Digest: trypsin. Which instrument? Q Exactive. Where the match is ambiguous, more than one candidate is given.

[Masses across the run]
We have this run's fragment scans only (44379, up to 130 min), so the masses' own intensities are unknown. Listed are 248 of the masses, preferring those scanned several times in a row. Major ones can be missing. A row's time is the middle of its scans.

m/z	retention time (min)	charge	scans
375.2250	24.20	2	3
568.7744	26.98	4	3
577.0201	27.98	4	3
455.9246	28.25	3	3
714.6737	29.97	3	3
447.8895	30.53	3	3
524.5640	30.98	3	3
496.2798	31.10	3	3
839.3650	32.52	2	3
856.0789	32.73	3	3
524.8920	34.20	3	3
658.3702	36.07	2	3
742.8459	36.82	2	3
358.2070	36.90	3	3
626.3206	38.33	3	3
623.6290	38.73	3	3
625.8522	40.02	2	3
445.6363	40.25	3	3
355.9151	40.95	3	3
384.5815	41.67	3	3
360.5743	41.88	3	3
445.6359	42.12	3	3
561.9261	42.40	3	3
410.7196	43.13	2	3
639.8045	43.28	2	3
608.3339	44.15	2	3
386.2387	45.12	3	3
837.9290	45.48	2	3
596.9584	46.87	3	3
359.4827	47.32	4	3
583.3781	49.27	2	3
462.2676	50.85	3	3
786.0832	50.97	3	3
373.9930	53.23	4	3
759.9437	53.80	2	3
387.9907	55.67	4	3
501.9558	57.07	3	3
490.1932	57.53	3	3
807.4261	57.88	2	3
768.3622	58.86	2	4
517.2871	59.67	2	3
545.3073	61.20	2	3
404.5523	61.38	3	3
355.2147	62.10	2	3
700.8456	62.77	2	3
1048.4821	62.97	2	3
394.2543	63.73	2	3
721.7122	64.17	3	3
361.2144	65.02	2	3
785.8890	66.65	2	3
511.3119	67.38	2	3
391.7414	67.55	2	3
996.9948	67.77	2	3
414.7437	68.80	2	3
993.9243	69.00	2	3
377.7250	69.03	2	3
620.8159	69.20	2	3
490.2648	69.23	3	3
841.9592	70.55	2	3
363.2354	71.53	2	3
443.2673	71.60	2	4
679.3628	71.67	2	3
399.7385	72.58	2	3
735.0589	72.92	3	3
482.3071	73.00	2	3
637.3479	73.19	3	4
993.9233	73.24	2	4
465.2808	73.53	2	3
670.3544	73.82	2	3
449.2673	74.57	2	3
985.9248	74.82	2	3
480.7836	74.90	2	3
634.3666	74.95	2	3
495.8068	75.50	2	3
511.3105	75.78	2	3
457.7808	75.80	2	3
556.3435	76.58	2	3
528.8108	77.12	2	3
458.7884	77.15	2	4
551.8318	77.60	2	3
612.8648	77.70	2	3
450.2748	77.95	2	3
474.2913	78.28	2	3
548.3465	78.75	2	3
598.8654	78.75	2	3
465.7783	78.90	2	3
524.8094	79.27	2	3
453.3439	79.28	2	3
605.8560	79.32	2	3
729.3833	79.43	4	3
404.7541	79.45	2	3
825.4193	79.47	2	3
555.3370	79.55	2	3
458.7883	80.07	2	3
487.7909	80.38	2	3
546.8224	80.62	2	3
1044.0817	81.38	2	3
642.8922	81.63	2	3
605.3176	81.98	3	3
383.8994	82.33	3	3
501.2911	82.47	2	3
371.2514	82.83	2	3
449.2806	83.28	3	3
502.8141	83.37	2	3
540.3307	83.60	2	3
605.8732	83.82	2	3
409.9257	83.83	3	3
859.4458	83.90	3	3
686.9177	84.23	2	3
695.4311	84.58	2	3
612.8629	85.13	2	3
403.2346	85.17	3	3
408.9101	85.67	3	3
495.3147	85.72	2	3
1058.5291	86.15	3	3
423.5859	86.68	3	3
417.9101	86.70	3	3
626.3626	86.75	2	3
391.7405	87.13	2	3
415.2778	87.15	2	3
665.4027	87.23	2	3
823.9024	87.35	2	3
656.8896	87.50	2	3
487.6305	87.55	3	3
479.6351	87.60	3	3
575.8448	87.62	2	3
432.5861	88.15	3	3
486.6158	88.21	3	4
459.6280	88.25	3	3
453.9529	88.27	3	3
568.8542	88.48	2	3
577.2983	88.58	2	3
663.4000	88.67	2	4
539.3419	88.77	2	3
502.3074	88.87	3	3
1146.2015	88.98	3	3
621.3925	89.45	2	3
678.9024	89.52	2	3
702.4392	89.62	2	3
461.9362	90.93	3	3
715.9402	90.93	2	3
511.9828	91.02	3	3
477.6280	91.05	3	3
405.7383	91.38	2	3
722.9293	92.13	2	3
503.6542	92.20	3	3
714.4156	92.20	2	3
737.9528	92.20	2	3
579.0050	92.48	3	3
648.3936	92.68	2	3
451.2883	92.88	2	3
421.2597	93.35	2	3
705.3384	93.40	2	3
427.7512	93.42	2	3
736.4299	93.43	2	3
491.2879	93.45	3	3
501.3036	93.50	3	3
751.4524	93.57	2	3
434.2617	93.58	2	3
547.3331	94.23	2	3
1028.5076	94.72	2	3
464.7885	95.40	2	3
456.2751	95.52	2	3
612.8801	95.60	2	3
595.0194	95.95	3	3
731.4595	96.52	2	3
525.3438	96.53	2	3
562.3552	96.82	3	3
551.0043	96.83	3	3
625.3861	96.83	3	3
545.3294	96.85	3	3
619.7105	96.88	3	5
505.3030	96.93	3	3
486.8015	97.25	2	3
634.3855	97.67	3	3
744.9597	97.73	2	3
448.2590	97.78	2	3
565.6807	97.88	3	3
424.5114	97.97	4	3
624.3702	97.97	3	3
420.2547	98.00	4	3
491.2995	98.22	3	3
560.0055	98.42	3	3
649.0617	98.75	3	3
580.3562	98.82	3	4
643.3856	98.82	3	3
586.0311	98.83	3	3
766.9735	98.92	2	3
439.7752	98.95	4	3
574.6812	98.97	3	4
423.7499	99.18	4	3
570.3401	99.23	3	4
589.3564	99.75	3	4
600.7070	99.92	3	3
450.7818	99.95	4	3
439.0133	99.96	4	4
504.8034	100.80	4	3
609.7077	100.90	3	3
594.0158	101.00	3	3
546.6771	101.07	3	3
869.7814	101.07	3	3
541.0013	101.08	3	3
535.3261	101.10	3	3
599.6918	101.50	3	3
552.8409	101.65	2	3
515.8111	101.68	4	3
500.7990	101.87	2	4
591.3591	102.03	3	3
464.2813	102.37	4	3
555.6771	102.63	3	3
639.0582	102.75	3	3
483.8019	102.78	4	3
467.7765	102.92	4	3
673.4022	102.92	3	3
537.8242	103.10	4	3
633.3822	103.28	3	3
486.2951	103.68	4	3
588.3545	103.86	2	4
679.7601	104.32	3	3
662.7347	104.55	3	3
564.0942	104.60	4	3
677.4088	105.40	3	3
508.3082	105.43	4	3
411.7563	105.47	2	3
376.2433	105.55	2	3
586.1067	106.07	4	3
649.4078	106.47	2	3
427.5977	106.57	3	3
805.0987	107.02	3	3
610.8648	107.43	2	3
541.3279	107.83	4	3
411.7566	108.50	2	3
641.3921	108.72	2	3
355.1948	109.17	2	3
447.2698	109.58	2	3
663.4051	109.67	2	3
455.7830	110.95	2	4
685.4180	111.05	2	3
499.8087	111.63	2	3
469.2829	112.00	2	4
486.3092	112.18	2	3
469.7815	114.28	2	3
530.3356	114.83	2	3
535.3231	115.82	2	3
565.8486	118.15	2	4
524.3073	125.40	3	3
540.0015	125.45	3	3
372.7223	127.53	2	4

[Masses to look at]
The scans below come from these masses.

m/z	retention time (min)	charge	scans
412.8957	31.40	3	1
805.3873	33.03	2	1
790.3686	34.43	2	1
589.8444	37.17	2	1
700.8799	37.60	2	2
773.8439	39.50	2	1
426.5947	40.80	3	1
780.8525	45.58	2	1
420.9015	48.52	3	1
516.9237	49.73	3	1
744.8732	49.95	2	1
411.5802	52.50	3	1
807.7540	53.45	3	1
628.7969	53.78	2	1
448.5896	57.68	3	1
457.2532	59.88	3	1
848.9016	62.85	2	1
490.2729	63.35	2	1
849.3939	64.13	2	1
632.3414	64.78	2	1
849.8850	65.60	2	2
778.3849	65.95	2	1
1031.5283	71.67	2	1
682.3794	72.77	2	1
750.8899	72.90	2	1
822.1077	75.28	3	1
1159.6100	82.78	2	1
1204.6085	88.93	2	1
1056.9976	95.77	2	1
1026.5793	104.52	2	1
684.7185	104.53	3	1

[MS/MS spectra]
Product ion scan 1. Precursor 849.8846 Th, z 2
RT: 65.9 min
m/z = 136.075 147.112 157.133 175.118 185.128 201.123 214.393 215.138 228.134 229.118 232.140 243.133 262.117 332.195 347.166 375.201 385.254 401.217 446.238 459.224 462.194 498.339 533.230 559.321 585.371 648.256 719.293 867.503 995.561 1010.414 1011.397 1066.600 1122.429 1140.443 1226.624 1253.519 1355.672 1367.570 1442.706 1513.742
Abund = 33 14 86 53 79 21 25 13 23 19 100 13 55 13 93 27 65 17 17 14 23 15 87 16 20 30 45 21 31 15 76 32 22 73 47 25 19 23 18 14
Likeliest peptide: AIFNLEYEAN(deam)ADN(deam)GR, very high
Annotated peaks: 136.08 immonium Y, 157.13 a2, 175.12 y1, 185.13 b2, 215.14 int(LE-28), 228.13 int(NL), 232.14 y2, 243.13 int(LE), 262.12 int(FN), 332.20 b3, 347.17 y3, 375.20 int(IFN), 446.24 b4, 462.19 y4, 533.23 y5, 559.32 b5, 648.26 y6, 719.29 y7, 1011.40 y9, 1122.43 y10-18, 1140.44 y10, 1253.52 y11, 1367.57 y12

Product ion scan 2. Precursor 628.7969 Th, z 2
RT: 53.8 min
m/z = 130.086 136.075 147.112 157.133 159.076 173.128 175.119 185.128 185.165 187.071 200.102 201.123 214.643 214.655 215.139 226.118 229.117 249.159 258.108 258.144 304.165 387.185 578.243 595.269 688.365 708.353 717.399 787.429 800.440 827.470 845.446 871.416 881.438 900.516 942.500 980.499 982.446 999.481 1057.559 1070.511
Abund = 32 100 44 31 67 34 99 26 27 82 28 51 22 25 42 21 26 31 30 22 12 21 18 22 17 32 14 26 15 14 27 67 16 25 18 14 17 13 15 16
Likeliest peptide: DAAQYLW(kyn)EEK, high
Annotated peaks: 130.09 y1-17, 136.08 immonium Y, 147.11 y1, 159.08 a2, 187.07 b2, 200.10 int(AQ), 258.11 b3, 258.14 y2-18, 304.17 int(LW(kyn)), 387.19 y3-18, 578.24 y4-17, 595.27 y4, 708.35 y5, 871.42 y6, 982.45 y7-17, 999.48 y7, 1070.51 y8

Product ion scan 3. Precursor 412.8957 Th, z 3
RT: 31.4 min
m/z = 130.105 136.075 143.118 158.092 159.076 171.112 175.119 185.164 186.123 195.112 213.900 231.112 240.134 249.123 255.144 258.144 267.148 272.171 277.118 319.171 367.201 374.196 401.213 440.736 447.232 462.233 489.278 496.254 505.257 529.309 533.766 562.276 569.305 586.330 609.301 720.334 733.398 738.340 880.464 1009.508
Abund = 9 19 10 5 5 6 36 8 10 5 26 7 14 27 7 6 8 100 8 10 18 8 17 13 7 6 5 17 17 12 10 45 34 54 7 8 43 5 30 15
Likeliest peptide: VKEFFGKEPR, very high
Annotated peaks: 158.09 y1-17, 175.12 y1, 186.12 int(GK), 240.13 int(KE-18), 249.12 int(EF-28), 255.14 y2-17, 258.14 int(KE), 272.17 y2, 277.12 int(EF), 367.20 y6^2, 401.21 y3, 440.74 y7^2, 462.23 int(FGKE), 496.25 y8-18^2, 505.26 y8^2, 529.31 y4, 569.31 y9^2, 586.33 y5, 733.40 y6, 880.46 y7, 1009.51 y8

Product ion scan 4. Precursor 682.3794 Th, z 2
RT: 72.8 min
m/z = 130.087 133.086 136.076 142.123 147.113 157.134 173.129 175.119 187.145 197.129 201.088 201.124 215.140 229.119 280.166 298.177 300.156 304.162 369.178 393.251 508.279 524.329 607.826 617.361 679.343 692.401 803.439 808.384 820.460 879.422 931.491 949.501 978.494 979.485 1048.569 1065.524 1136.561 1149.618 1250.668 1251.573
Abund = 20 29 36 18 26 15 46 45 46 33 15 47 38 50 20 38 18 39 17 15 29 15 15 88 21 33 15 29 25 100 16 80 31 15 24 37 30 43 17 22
Likeliest peptide: ITTVQ(deam)QAIDFVK, very high
Annotated peaks: 130.09 y1-17, 147.11 y1, 187.15 a2, 197.13 b2-18, 215.14 b2, 298.18 b3-18, 300.16 int(AID), 393.25 y3, 508.28 y4, 692.40 y6, 803.44 y7-17, 820.46 y7, 931.49 y8-18, 949.50 y8, 1048.57 y9, 1149.62 y10, 1250.67 y11

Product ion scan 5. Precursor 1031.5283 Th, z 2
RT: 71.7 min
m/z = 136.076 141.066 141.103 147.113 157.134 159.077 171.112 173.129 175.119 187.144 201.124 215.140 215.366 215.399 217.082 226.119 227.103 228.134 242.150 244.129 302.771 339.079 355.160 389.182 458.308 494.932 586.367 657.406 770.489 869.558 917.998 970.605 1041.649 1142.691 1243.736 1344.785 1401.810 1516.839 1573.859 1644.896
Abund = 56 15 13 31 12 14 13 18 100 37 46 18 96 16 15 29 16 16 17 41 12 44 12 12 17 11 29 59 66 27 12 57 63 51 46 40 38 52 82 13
Likeliest peptide: TSDNAGDGTTTATVLAQAIVR, very high
Annotated peaks: 141.07 int(GT-18), 159.08 int(GT), 173.13 int(TV-28), 175.12 y1, 201.12 int(TV), 458.31 y4, 586.37 y5, 657.41 y6, 770.49 y7, 869.56 y8, 970.61 y9, 1041.65 y10, 1142.69 y11, 1243.74 y12, 1344.79 y13, 1401.81 y14, 1516.84 y15, 1573.86 y16, 1644.90 y17

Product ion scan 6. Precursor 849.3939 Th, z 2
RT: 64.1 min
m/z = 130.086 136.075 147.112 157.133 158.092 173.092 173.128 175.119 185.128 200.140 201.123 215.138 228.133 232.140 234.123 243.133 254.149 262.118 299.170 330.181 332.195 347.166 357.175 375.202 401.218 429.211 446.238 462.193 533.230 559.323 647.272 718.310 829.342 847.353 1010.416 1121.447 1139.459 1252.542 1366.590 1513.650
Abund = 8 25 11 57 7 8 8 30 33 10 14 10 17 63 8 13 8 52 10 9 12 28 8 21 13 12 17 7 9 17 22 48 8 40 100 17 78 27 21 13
Relative to scan 1, this peptide measures about 0.98 Da lighter. Recurring here: scan 1's b3, b4, b5, y1, y2, y3, y4 and y5. Shifted by that mass: scan 1's y6 to 647.27, y7 to 718.31, y9 to 1010.42, y10 to 1139.46, y11 to 1252.54.
Likeliest peptide: AIFNLEYEANADN(deam)GR, very high
Annotated peaks: 136.08 immonium Y, 157.13 a2, 158.09 y1-17, 175.12 y1, 185.13 b2, 200.14 int(NL-28), 215.14 int(LE-28), 228.13 int(NL), 232.14 y2, 234.12 int(FN-28), 243.13 int(LE), 262.12 int(FN), 332.20 b3, 347.17 y3, 357.18 int(NLE), 375.20 int(IFN), 429.21 b4-17, 446.24 b4, 462.19 y4, 533.23 y5, 559.32 b5, 647.27 y6, 718.31 y7, 829.34 y8-18, 847.35 y8, 1010.42 y9, 1121.45 y10-18, 1139.46 y10, 1252.54 y11, 1366.59 y12, 1513.65 y13

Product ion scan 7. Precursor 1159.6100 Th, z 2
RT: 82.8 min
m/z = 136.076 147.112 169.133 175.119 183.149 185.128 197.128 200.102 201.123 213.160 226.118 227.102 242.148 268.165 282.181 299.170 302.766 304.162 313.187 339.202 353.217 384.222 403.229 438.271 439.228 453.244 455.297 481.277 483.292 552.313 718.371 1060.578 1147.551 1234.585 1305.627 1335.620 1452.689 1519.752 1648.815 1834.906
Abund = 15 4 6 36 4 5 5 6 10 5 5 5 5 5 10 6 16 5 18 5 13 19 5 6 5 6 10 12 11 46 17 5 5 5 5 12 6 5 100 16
Likeliest peptide: LAQAVSVPVFASGGVTDLSDIDR as its M+1 isotope, very high
Annotated peaks: 169.13 int(VP-28), 175.12 y1, 185.13 b2, 197.13 int(VP), 200.10 int(AQ), 201.12 int(VT), 299.17 int(QAV), 313.19 b3, 384.22 b4, 403.23 y3, 455.30 a5, 483.29 b5, 552.31 b6-18, 718.37 y6, 1147.55 y11, 1234.59 y12, 1305.63 y13, 1452.69 y14, 1648.82 y16, 1834.91 y18

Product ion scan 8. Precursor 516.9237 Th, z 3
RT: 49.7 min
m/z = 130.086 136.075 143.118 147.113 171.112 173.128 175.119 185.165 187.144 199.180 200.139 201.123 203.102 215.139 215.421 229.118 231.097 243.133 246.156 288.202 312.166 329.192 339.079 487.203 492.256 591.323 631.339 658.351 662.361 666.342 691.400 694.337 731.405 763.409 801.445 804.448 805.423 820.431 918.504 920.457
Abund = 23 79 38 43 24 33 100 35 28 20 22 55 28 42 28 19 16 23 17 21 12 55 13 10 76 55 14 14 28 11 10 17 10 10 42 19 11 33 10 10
Likeliest peptide: IEEDLGETAVYPGR, very high
Annotated peaks: 136.08 immonium Y, 143.12 int(LG-28), 171.11 int(LG), 175.12 y1, 201.12 int(DL-28), 203.10 int(ET-28), 215.14 a2, 229.12 int(DL), 231.10 int(ET), 243.13 b2, 312.17 y3-17, 329.19 y3, 487.20 b4, 492.26 y4, 591.32 y5, 662.36 y6, 763.41 y7

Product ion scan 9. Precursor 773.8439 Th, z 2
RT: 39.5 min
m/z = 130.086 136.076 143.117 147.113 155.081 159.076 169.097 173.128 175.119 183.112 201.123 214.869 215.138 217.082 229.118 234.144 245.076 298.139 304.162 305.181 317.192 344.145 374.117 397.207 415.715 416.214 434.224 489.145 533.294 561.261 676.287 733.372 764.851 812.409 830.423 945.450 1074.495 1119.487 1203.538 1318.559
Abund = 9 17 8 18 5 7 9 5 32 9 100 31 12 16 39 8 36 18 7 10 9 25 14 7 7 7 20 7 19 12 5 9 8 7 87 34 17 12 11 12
Likeliest peptide: DLDEEDPAEVEASK, very high
Annotated peaks: 130.09 y1-17, 147.11 y1, 159.08 int(AS), 169.10 int(PA), 201.12 a2, 217.08 int(DE-28), 229.12 b2, 234.14 y2, 245.08 int(DE), 298.14 int(PAE), 305.18 y3, 344.15 b3, 374.12 int(DEE), 397.21 int(PAEV), 415.72 y8^2, 416.21 y4-18, 434.22 y4, 489.15 int(DEED), 533.29 y5, 733.37 y7, 812.41 y8-18, 830.42 y8, 945.45 y9, 1074.50 y10, 1203.54 y11, 1318.56 y12

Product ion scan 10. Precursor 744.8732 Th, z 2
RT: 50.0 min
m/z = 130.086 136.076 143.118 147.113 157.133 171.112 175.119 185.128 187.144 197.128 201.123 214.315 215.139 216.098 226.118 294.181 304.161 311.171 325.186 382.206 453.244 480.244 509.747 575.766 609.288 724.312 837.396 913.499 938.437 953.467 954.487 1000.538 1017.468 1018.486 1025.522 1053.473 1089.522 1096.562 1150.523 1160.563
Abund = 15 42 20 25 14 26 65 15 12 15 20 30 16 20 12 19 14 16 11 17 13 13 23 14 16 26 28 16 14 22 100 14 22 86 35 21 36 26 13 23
Likeliest peptide: AGSLAAPM(ox)Q(deam)IVEER, moderate; else AGSLAAP(ox)MQ(deam)IVEER, very low
The peaks do not settle the modification site.
Annotated peaks, assuming the first: 175.12 y1, 216.10 b3, 304.16 y2, 311.17 b4-18, 382.21 b5-18, 453.24 b6-18, 509.75 y8^2, 954.49 y8-64, 1018.49 y8, 1025.52 y9-64, 1089.52 y9, 1096.56 y10-64, 1160.56 y10

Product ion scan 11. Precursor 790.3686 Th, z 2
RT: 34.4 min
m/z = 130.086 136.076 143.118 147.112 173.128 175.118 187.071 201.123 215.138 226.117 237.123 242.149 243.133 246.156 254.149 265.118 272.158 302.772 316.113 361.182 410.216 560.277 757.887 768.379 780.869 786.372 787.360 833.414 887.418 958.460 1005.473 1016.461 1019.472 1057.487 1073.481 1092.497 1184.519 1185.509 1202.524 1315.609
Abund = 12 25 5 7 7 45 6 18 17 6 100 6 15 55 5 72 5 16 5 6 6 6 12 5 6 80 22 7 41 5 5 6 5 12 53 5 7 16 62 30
Likeliest peptide: TYIQ(deam)GETPEQAN(deam)AR, very high
Annotated peaks: 136.08 immonium Y, 175.12 y1, 187.07 int(Q(deam)G), 215.14 int(IQ(deam)-28), 237.12 a2, 243.13 int(IQ(deam)), 246.16 y2, 265.12 b2, 316.11 int(Q(deam)GE), 361.18 y3, 560.28 y5, 786.37 y7, 887.42 y8, 1016.46 y9, 1073.48 y10, 1184.52 y11-18, 1185.51 y11-17, 1202.52 y11, 1315.61 y12

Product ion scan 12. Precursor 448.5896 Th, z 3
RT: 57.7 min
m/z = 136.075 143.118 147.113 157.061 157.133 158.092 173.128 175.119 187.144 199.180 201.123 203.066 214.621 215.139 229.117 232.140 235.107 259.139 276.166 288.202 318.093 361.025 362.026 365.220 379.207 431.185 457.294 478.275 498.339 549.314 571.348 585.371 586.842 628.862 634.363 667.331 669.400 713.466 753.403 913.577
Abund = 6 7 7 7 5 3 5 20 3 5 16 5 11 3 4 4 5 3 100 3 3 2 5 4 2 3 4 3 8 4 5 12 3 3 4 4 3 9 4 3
Likeliest peptide: SN(deam)DLSLKSPLLR, very high
Annotated peaks: 158.09 y1-17, 175.12 y1, 203.07 b2, 288.20 y2, 318.09 b3, 457.29 y8^2, 498.34 y4, 571.35 y10^2, 585.37 y5, 628.86 y11^2, 713.47 y6, 913.58 y8

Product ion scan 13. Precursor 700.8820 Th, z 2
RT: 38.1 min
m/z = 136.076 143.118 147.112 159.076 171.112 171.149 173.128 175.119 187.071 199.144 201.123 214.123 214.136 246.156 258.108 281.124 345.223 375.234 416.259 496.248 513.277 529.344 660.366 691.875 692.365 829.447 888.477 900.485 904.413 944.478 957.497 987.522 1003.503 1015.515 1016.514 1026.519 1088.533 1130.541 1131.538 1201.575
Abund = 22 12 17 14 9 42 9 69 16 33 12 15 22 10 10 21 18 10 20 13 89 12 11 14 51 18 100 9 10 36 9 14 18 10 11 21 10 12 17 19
Likeliest peptide: RIQN(deam)VEGVEVTR, moderate
Annotated peaks: 159.08 int(EG-28), 173.13 int(VT-28), 175.12 y1, 187.07 int(EG), 201.12 int(VT), 375.23 y3, 496.25 b4-17, 513.28 b4, 660.37 y6, 691.88 precursor-18^2, 692.37 precursor-17^2, 888.48 y8, 1003.50 y9, 1026.52 b9

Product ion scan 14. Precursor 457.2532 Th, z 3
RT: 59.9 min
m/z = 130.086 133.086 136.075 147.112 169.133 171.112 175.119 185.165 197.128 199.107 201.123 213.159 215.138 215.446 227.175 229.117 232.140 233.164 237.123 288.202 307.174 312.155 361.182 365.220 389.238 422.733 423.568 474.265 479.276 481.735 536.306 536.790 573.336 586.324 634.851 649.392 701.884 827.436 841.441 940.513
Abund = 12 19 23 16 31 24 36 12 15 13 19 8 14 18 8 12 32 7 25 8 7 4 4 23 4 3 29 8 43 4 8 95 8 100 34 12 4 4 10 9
Likeliest peptide: TPVDLN(deam)RVLEGR, very high
Annotated peaks: 169.13 int(PV-28), 171.11 a2, 175.12 y1, 185.17 int(VL-28), 197.13 int(PV), 199.11 b2, 201.12 int(DL-28), 213.16 int(VL), 229.12 int(DL), 232.14 y2, 312.16 int(PVD), 361.18 y3, 365.22 y6^2, 422.73 y7^2, 423.57 y11^3, 474.27 y4, 479.28 y8^2, 536.79 y9^2, 573.34 y5, 586.32 y10^2, 634.85 y11^2, 827.44 y7-17, 940.51 y8-17

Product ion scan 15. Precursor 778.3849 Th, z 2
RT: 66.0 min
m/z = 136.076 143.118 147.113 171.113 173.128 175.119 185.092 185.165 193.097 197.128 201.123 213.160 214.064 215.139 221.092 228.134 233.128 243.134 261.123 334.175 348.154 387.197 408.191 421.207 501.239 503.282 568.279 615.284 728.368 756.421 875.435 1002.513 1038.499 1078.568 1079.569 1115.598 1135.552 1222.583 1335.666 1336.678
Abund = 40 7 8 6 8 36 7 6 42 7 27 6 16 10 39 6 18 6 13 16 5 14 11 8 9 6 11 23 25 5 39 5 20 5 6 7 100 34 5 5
Likeliest peptide: GYLSPYFINNPDR, very high
Annotated peaks: 136.08 immonium Y, 173.13 int(LS-28), 175.12 y1, 185.09 int(SP), 193.10 a2, 201.12 int(LS), 221.09 b2, 228.13 int(IN), 233.13 int(PY-28), 261.12 int(PY), 334.18 b3, 348.15 int(SPY), 387.20 y3, 408.19 int(PYF), 421.21 b4, 501.24 y4, 568.28 y9^2, 615.28 y5, 728.37 y6, 875.44 y7, 1038.50 y8, 1135.55 y9, 1222.58 y10, 1335.67 y11, 1336.68 y11 isotope

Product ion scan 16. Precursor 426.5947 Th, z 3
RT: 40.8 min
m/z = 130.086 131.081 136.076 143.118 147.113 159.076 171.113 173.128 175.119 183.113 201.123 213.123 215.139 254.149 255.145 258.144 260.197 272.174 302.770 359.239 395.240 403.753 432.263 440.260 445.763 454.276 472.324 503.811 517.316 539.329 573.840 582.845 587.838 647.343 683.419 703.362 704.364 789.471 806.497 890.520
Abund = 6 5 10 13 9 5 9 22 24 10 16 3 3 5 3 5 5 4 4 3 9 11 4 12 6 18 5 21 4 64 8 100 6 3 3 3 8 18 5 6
Likeliest peptide: LSAVTPLRPAPR, very high
Annotated peaks: 131.08 int(SA-28), 143.12 int(AV-28), 159.08 int(SA), 171.11 int(AV), 173.13 a2, 175.12 y1, 183.11 b2-18, 201.12 b2, 254.15 b3-18, 255.15 y2-17, 258.14 int(SAV), 272.17 y2, 395.24 y7-17^2, 403.75 y7^2, 440.26 y4, 445.76 y8-17^2, 454.28 y8^2, 503.81 b10^2, 539.33 y10^2, 573.84 y11-18^2, 582.85 y11^2, 789.47 y7-17, 806.50 y7, 890.52 y8-17

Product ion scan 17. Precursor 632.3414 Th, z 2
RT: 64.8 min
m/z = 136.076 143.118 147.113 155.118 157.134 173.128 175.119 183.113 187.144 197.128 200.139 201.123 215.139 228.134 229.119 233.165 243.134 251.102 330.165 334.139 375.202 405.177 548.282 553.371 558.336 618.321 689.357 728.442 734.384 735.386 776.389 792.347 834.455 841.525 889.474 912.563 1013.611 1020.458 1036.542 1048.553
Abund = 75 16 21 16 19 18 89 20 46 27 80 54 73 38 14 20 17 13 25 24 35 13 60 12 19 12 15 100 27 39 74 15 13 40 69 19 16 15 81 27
Likeliest peptide: TLDVVPDYIAR as its M+2 isotope, very low; else NLFEMAINLAK, very low
More than one sequence is compatible with the scan.
Annotated peaks, assuming the first: 136.08 immonium Y, 175.12 y1, 187.14 a2, 197.13 b2-18, 215.14 b2, 330.17 b3, 734.38 y6, 735.39 y6 isotope

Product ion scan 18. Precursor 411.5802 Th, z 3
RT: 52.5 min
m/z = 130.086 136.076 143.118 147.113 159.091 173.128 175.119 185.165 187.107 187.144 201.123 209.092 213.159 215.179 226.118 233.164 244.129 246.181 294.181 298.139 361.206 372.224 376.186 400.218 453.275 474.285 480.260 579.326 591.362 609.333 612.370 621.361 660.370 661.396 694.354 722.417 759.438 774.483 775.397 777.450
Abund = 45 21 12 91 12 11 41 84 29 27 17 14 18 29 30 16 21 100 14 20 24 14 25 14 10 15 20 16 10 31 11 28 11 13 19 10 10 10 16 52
Likeliest peptide: LVDKGVFIDVK, very high
Annotated peaks: 130.09 y1-17, 147.11 y1, 185.17 a2, 213.16 b2, 244.13 int(DK), 246.18 y2, 361.21 y3, 376.19 int(FID), 400.22 int(VDKG), 453.28 y8^2, 612.37 b6, 621.36 y5, 759.44 b7, 777.45 y7

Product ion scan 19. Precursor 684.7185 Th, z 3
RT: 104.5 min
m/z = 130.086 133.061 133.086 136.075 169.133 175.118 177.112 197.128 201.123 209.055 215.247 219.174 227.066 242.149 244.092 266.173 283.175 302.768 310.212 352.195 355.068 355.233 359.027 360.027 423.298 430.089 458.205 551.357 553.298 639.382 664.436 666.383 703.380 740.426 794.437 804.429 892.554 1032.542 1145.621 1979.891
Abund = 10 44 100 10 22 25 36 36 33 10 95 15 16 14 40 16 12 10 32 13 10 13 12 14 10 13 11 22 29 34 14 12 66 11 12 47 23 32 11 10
Likeliest peptide: DQPVILQLLDITPAM(ox)AAVK, high
Annotated peaks: 130.09 y1-17, 227.07 b2-17, 242.15 int(AAV), 244.09 b2, 310.21 int(PVI), 352.20 y7^2, 355.23 int(ILQ), 423.30 int(PVIL), 458.21 int(PAM(ox)AA), 551.36 int(PVILQ), 553.30 b5, 639.38 y7-64, 664.44 int(PVILQL), 666.38 b6, 703.38 y7, 740.43 y8-64, 794.44 b7, 804.43 y8, 1032.54 y10, 1145.62 y11

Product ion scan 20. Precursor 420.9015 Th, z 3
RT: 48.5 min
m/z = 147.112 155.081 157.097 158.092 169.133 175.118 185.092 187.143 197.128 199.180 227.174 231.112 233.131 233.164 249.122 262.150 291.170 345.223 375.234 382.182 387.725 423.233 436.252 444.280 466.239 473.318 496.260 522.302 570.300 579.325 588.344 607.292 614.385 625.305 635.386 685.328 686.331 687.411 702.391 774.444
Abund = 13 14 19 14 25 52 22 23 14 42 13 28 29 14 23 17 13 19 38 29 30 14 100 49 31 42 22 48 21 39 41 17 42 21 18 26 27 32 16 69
Likeliest peptide: EFIPSVDKGIR, high
Annotated peaks: 158.09 y1-17, 175.12 y1, 249.12 a2, 291.17 y8^3, 345.22 y3, 387.73 y7^2, 436.25 y8^2, 473.32 y4, 588.34 y5, 687.41 y6, 774.44 y7

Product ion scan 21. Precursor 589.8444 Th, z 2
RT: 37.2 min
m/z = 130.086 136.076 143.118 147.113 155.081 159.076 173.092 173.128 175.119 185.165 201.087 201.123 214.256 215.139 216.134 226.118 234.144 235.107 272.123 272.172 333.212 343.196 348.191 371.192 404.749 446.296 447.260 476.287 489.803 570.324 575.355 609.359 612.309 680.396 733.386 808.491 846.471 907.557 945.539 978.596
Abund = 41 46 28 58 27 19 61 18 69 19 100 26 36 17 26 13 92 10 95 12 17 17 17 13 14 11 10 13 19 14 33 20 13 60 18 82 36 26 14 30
Likeliest peptide: AEAVKAYLVSK, very high
Annotated peaks: 130.09 y1-17, 136.08 immonium Y, 147.11 y1, 173.09 a2, 201.09 b2, 216.13 y2-18, 234.14 y2, 235.11 int(AY), 272.12 b3, 333.21 y3, 343.20 a4, 348.19 int(AYL), 371.19 b4, 404.75 y7^2, 446.30 y4, 447.26 int(AYLV), 476.29 int(KAYL), 489.80 y9^2, 570.32 b6, 609.36 y5, 680.40 y6, 733.39 b7, 808.49 y7, 846.47 b8, 907.56 y8, 945.54 b9, 978.60 y9

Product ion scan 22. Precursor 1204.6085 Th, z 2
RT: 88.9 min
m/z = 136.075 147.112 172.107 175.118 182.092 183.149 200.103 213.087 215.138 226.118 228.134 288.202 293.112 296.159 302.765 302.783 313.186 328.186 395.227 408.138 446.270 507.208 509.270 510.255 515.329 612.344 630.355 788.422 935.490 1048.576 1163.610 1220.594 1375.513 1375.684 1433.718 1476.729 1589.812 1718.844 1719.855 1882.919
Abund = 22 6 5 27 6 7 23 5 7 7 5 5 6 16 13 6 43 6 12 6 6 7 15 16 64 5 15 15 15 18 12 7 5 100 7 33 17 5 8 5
Likeliest peptide: QAIVDYELTPDDLFSAN(deam)GAVIR, very high
Annotated peaks: 136.08 immonium Y, 172.11 a2, 175.12 y1, 182.09 b2-18, 200.10 b2, 213.09 int(PD), 215.14 int(LT), 228.13 int(GAV), 288.20 y2, 293.11 int(YE), 296.16 b3-17, 313.19 b3, 328.19 int(IVD), 395.23 b4-17, 408.14 int(DYE), 507.21 int(VDYE), 509.27 b5-18, 510.26 b5-17, 515.33 y5, 630.36 y6, 788.42 y8, 935.49 y9, 1048.58 y10, 1163.61 y11, 1375.68 y13, 1476.73 y14, 1589.81 y15, 1718.84 y16, 1719.86 y16 isotope

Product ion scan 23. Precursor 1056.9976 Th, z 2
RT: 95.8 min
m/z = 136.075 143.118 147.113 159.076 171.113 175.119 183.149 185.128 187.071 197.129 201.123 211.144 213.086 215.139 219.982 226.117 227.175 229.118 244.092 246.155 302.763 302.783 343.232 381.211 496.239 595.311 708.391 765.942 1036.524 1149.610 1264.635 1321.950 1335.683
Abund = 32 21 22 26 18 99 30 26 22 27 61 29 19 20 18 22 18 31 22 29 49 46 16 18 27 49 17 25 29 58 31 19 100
Likeliest peptide: DADQM(ox)SIADIEQAIVDYAK as its M+1 isotope, very high
Annotated peaks: 136.08 immonium Y, 147.11 y1, 159.08 a2, 185.13 int(IA), 187.07 b2, 201.12 y2-17, 229.12 int(DI), 244.09 int(DQ), 381.21 y3, 496.24 y4, 595.31 y5, 708.39 y6, 1036.52 y9, 1149.61 y10, 1264.64 y11, 1335.68 y12

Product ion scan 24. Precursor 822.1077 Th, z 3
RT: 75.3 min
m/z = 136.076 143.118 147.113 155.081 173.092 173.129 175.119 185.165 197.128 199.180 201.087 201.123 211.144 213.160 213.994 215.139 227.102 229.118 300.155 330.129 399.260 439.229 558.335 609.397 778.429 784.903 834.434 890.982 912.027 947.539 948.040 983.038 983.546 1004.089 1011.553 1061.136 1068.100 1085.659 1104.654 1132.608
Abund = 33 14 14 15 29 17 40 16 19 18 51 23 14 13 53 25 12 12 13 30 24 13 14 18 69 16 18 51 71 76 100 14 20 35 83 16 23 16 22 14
Likeliest peptide: AEELGAIIVRPEEGEDVVAAIQR, high
Annotated peaks: 173.09 a2, 175.12 y1, 201.09 b2, 300.16 int(ELG), 330.13 b3, 558.34 y5, 784.90 y14^2, 834.43 y15^2, 890.98 y16^2, 983.04 y18^2, 983.55 y18^2 isotope, 1011.55 y19^2, 1068.10 y20^2, 1132.61 y21^2

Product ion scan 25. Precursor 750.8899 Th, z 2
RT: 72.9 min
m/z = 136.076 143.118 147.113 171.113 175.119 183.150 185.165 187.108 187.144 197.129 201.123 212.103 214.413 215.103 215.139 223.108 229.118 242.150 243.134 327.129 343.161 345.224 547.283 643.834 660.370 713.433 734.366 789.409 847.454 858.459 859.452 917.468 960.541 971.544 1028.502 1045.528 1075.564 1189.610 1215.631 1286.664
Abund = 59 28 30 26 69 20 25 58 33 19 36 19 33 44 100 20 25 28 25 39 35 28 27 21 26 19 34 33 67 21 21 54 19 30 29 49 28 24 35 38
Likeliest peptide: DVAGLQQELSDLGR, very high
Annotated peaks: 175.12 y1, 187.11 a2, 215.10 b2, 242.15 int(AGL), 343.16 b4, 345.22 y3, 547.28 y5, 643.83 y12^2, 660.37 y6, 789.41 y7, 917.47 y8, 1028.50 y9-17, 1045.53 y9, 1215.63 y11, 1286.66 y12

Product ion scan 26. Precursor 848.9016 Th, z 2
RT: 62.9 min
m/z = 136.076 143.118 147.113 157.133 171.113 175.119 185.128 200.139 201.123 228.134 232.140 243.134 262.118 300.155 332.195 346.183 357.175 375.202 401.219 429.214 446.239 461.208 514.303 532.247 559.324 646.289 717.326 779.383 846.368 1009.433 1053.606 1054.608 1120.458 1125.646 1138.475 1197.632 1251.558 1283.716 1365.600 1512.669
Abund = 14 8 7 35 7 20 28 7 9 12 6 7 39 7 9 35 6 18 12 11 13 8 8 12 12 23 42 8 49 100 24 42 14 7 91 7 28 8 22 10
Relative to scan 6, this peptide measures about 0.98 Da lighter. Shared peaks include scan 6's b2, b3, b4, b5, y1 and y2. Shifted by that mass: that scan's y3 to 346.18, y4 to 461.21, y5 to 532.25, y6 to 646.29, y7 to 717.33.
Likeliest peptide: AIFNLEYEANADNGR, very high
Annotated peaks: 136.08 immonium Y, 157.13 a2, 175.12 y1, 185.13 b2, 200.14 int(NL-28), 228.13 int(NL), 232.14 y2, 243.13 int(LE), 262.12 int(FN), 332.20 b3, 346.18 y3, 357.18 int(NLE), 375.20 int(IFN), 429.21 b4-17, 446.24 b4, 461.21 y4, 532.25 y5, 559.32 b5, 646.29 y6, 717.33 y7, 846.37 y8, 1009.43 y9, 1120.46 y10-18, 1138.48 y10, 1251.56 y11, 1365.60 y12, 1512.67 y13

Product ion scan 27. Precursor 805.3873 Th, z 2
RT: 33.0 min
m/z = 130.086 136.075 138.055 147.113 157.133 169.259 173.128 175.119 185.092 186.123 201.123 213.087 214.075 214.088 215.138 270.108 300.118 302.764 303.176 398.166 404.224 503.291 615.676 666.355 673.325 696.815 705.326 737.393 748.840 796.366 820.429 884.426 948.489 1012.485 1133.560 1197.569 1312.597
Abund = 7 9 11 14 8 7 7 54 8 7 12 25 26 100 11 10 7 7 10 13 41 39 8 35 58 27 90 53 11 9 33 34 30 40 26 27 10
Likeliest peptide: ISPDGQQM(ox)AYVTQR, very high
Annotated peaks: 136.08 immonium Y, 173.13 a2, 175.12 y1, 185.09 int(SP), 201.12 b2, 213.09 int(PD), 270.11 int(PDG), 300.12 int(SPD), 303.18 y2, 398.17 int(PDGQ), 404.22 y3, 503.29 y4, 666.36 y5, 673.33 y12-64^2, 696.82 y12-17^2, 705.33 y12^2, 737.39 y6, 748.84 y13^2, 820.43 y7-64, 884.43 y7, 948.49 y8-64, 1012.49 y8, 1133.56 y10-64, 1197.57 y10, 1312.60 y11

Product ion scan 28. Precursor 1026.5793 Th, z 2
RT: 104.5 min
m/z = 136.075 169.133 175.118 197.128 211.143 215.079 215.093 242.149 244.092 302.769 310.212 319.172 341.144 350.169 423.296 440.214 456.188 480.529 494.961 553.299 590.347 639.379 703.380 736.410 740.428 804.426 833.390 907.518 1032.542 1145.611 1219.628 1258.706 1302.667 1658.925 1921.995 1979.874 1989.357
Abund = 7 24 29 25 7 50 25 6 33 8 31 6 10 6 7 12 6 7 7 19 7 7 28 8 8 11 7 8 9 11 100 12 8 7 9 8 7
Same neutral mass as scan 19, at another charge and at about the same time. Shared peaks include that scan's b2, b5, y7, y8, y10 and y11.
Likeliest peptide: DQPVILQLLDITPAM(ox)AAVK, high; else DQPVILQLLDITP(ox)AMAAVK, very low
The peaks do not settle the modification site.
Annotated peaks, assuming the first: 242.15 int(AAV), 244.09 b2, 310.21 int(PVI), 341.14 b3, 423.30 int(PVIL), 440.21 b4, 553.30 b5, 639.38 y7-64, 703.38 y7, 740.43 y8-64, 804.43 y8, 907.52 b8, 1032.54 y10, 1145.61 y11, 1258.71 y12

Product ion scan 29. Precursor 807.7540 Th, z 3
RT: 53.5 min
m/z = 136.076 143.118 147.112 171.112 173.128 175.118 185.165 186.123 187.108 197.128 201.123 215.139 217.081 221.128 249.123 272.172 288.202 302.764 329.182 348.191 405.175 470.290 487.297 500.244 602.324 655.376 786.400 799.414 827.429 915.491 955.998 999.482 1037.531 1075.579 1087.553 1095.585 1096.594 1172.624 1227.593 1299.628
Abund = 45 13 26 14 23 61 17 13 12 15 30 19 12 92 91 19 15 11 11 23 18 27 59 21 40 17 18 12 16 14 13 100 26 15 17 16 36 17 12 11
Likeliest peptide: TFVYGTVGIGKAEVPGQDN(deam)SKPR, high
Annotated peaks: 136.08 immonium Y, 143.12 int(GI-28), 171.11 int(GI), 173.13 int(TV-28), 175.12 y1, 186.12 int(GK), 197.13 int(VP), 201.12 int(TV), 221.13 a2, 249.12 b2, 272.17 y2, 329.18 int(KAE), 348.19 b3, 487.30 y4, 500.24 y9^2, 602.32 y5, 827.43 y16^2, 956.00 y19^2, 999.48 y9, 1037.53 y20^2, 1227.59 y11

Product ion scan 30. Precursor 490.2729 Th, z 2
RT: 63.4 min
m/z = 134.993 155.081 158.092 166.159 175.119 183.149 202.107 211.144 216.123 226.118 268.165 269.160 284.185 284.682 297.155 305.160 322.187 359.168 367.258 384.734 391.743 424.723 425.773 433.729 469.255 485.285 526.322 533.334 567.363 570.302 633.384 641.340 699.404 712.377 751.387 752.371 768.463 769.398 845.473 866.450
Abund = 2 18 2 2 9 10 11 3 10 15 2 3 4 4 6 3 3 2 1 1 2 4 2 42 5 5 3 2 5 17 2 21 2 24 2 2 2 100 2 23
Likeliest peptide: LPGAATFFR, very high
Annotated peaks: 155.08 int(PG), 158.09 y1-17, 175.12 y1, 183.15 a2, 211.14 b2, 226.12 int(PGA), 268.17 b3, 297.16 int(PGAA), 305.16 y2-17, 322.19 y2, 424.72 y8-18^2, 433.73 y8^2, 469.26 y3, 570.30 y4, 641.34 y5, 712.38 y6, 751.39 y7-18, 752.37 y7-17, 769.40 y7, 866.45 y8

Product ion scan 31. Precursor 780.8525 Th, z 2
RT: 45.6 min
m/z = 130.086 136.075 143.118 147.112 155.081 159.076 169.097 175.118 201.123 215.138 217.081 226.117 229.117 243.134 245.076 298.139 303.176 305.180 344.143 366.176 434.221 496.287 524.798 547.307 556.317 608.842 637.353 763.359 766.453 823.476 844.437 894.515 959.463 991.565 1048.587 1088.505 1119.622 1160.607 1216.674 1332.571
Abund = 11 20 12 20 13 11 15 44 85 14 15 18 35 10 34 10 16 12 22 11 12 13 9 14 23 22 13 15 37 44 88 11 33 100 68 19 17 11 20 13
Likeliest peptide: DLDEEDPAEVE(me)ASK, low; else DLDEEDPAE(me)VEASK, very low
The peaks do not settle the modification site.
Annotated peaks, assuming the first: 130.09 y1-17, 147.11 y1, 201.12 a2, 229.12 b2, 298.14 int(PAE), 305.18 y3, 344.14 b3, 547.31 y5, 844.44 y8, 959.46 y9, 1088.51 y10, 1332.57 y12

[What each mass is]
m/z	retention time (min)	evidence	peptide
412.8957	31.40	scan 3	VKEFFGKEPR
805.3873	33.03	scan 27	ISPDGQQM(ox)AYVTQR
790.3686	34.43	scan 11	TYIQ(deam)GETPEQAN(deam)AR
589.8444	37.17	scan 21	AEAVKAYLVSK
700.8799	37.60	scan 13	RIQN(deam)VEGVEVTR (uncertain)
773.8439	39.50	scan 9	DLDEEDPAEVEASK
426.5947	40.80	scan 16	LSAVTPLRPAPR
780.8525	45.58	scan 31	DLDEEDPAEVE(me)ASK (only a guess)
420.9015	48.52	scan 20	EFIPSVDKGIR
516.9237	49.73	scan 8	IEEDLGETAVYPGR
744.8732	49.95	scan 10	AGSLAAPM(ox)Q(deam)IVEER (site uncertain)
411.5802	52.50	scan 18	LVDKGVFIDVK
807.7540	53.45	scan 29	TFVYGTVGIGKAEVPGQDN(deam)SKPR
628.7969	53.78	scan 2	DAAQYLW(kyn)EEK
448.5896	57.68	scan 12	SN(deam)DLSLKSPLLR
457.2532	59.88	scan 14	TPVDLN(deam)RVLEGR
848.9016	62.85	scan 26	AIFNLEYEANADNGR
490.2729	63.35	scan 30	LPGAATFFR
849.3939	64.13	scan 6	AIFNLEYEANADN(deam)GR
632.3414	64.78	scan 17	TLDVVPDYIAR as its M+2 isotope (only a guess)
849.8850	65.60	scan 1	AIFNLEYEAN(deam)ADN(deam)GR
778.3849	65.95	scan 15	GYLSPYFINNPDR
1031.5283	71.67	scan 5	TSDNAGDGTTTATVLAQAIVR
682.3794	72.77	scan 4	ITTVQ(deam)QAIDFVK
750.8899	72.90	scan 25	DVAGLQQELSDLGR
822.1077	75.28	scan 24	AEELGAIIVRPEEGEDVVAAIQR
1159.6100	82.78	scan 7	LAQAVSVPVFASGGVTDLSDIDR as its M+1 isotope
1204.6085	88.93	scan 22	QAIVDYELTPDDLFSAN(deam)GAVIR
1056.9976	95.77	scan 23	DADQM(ox)SIADIEQAIVDYAK as its M+1 isotope
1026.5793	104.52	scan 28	DQPVILQLLDITPAM(ox)AAVK (site uncertain)
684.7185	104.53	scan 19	DQPVILQLLDITPAM(ox)AAVK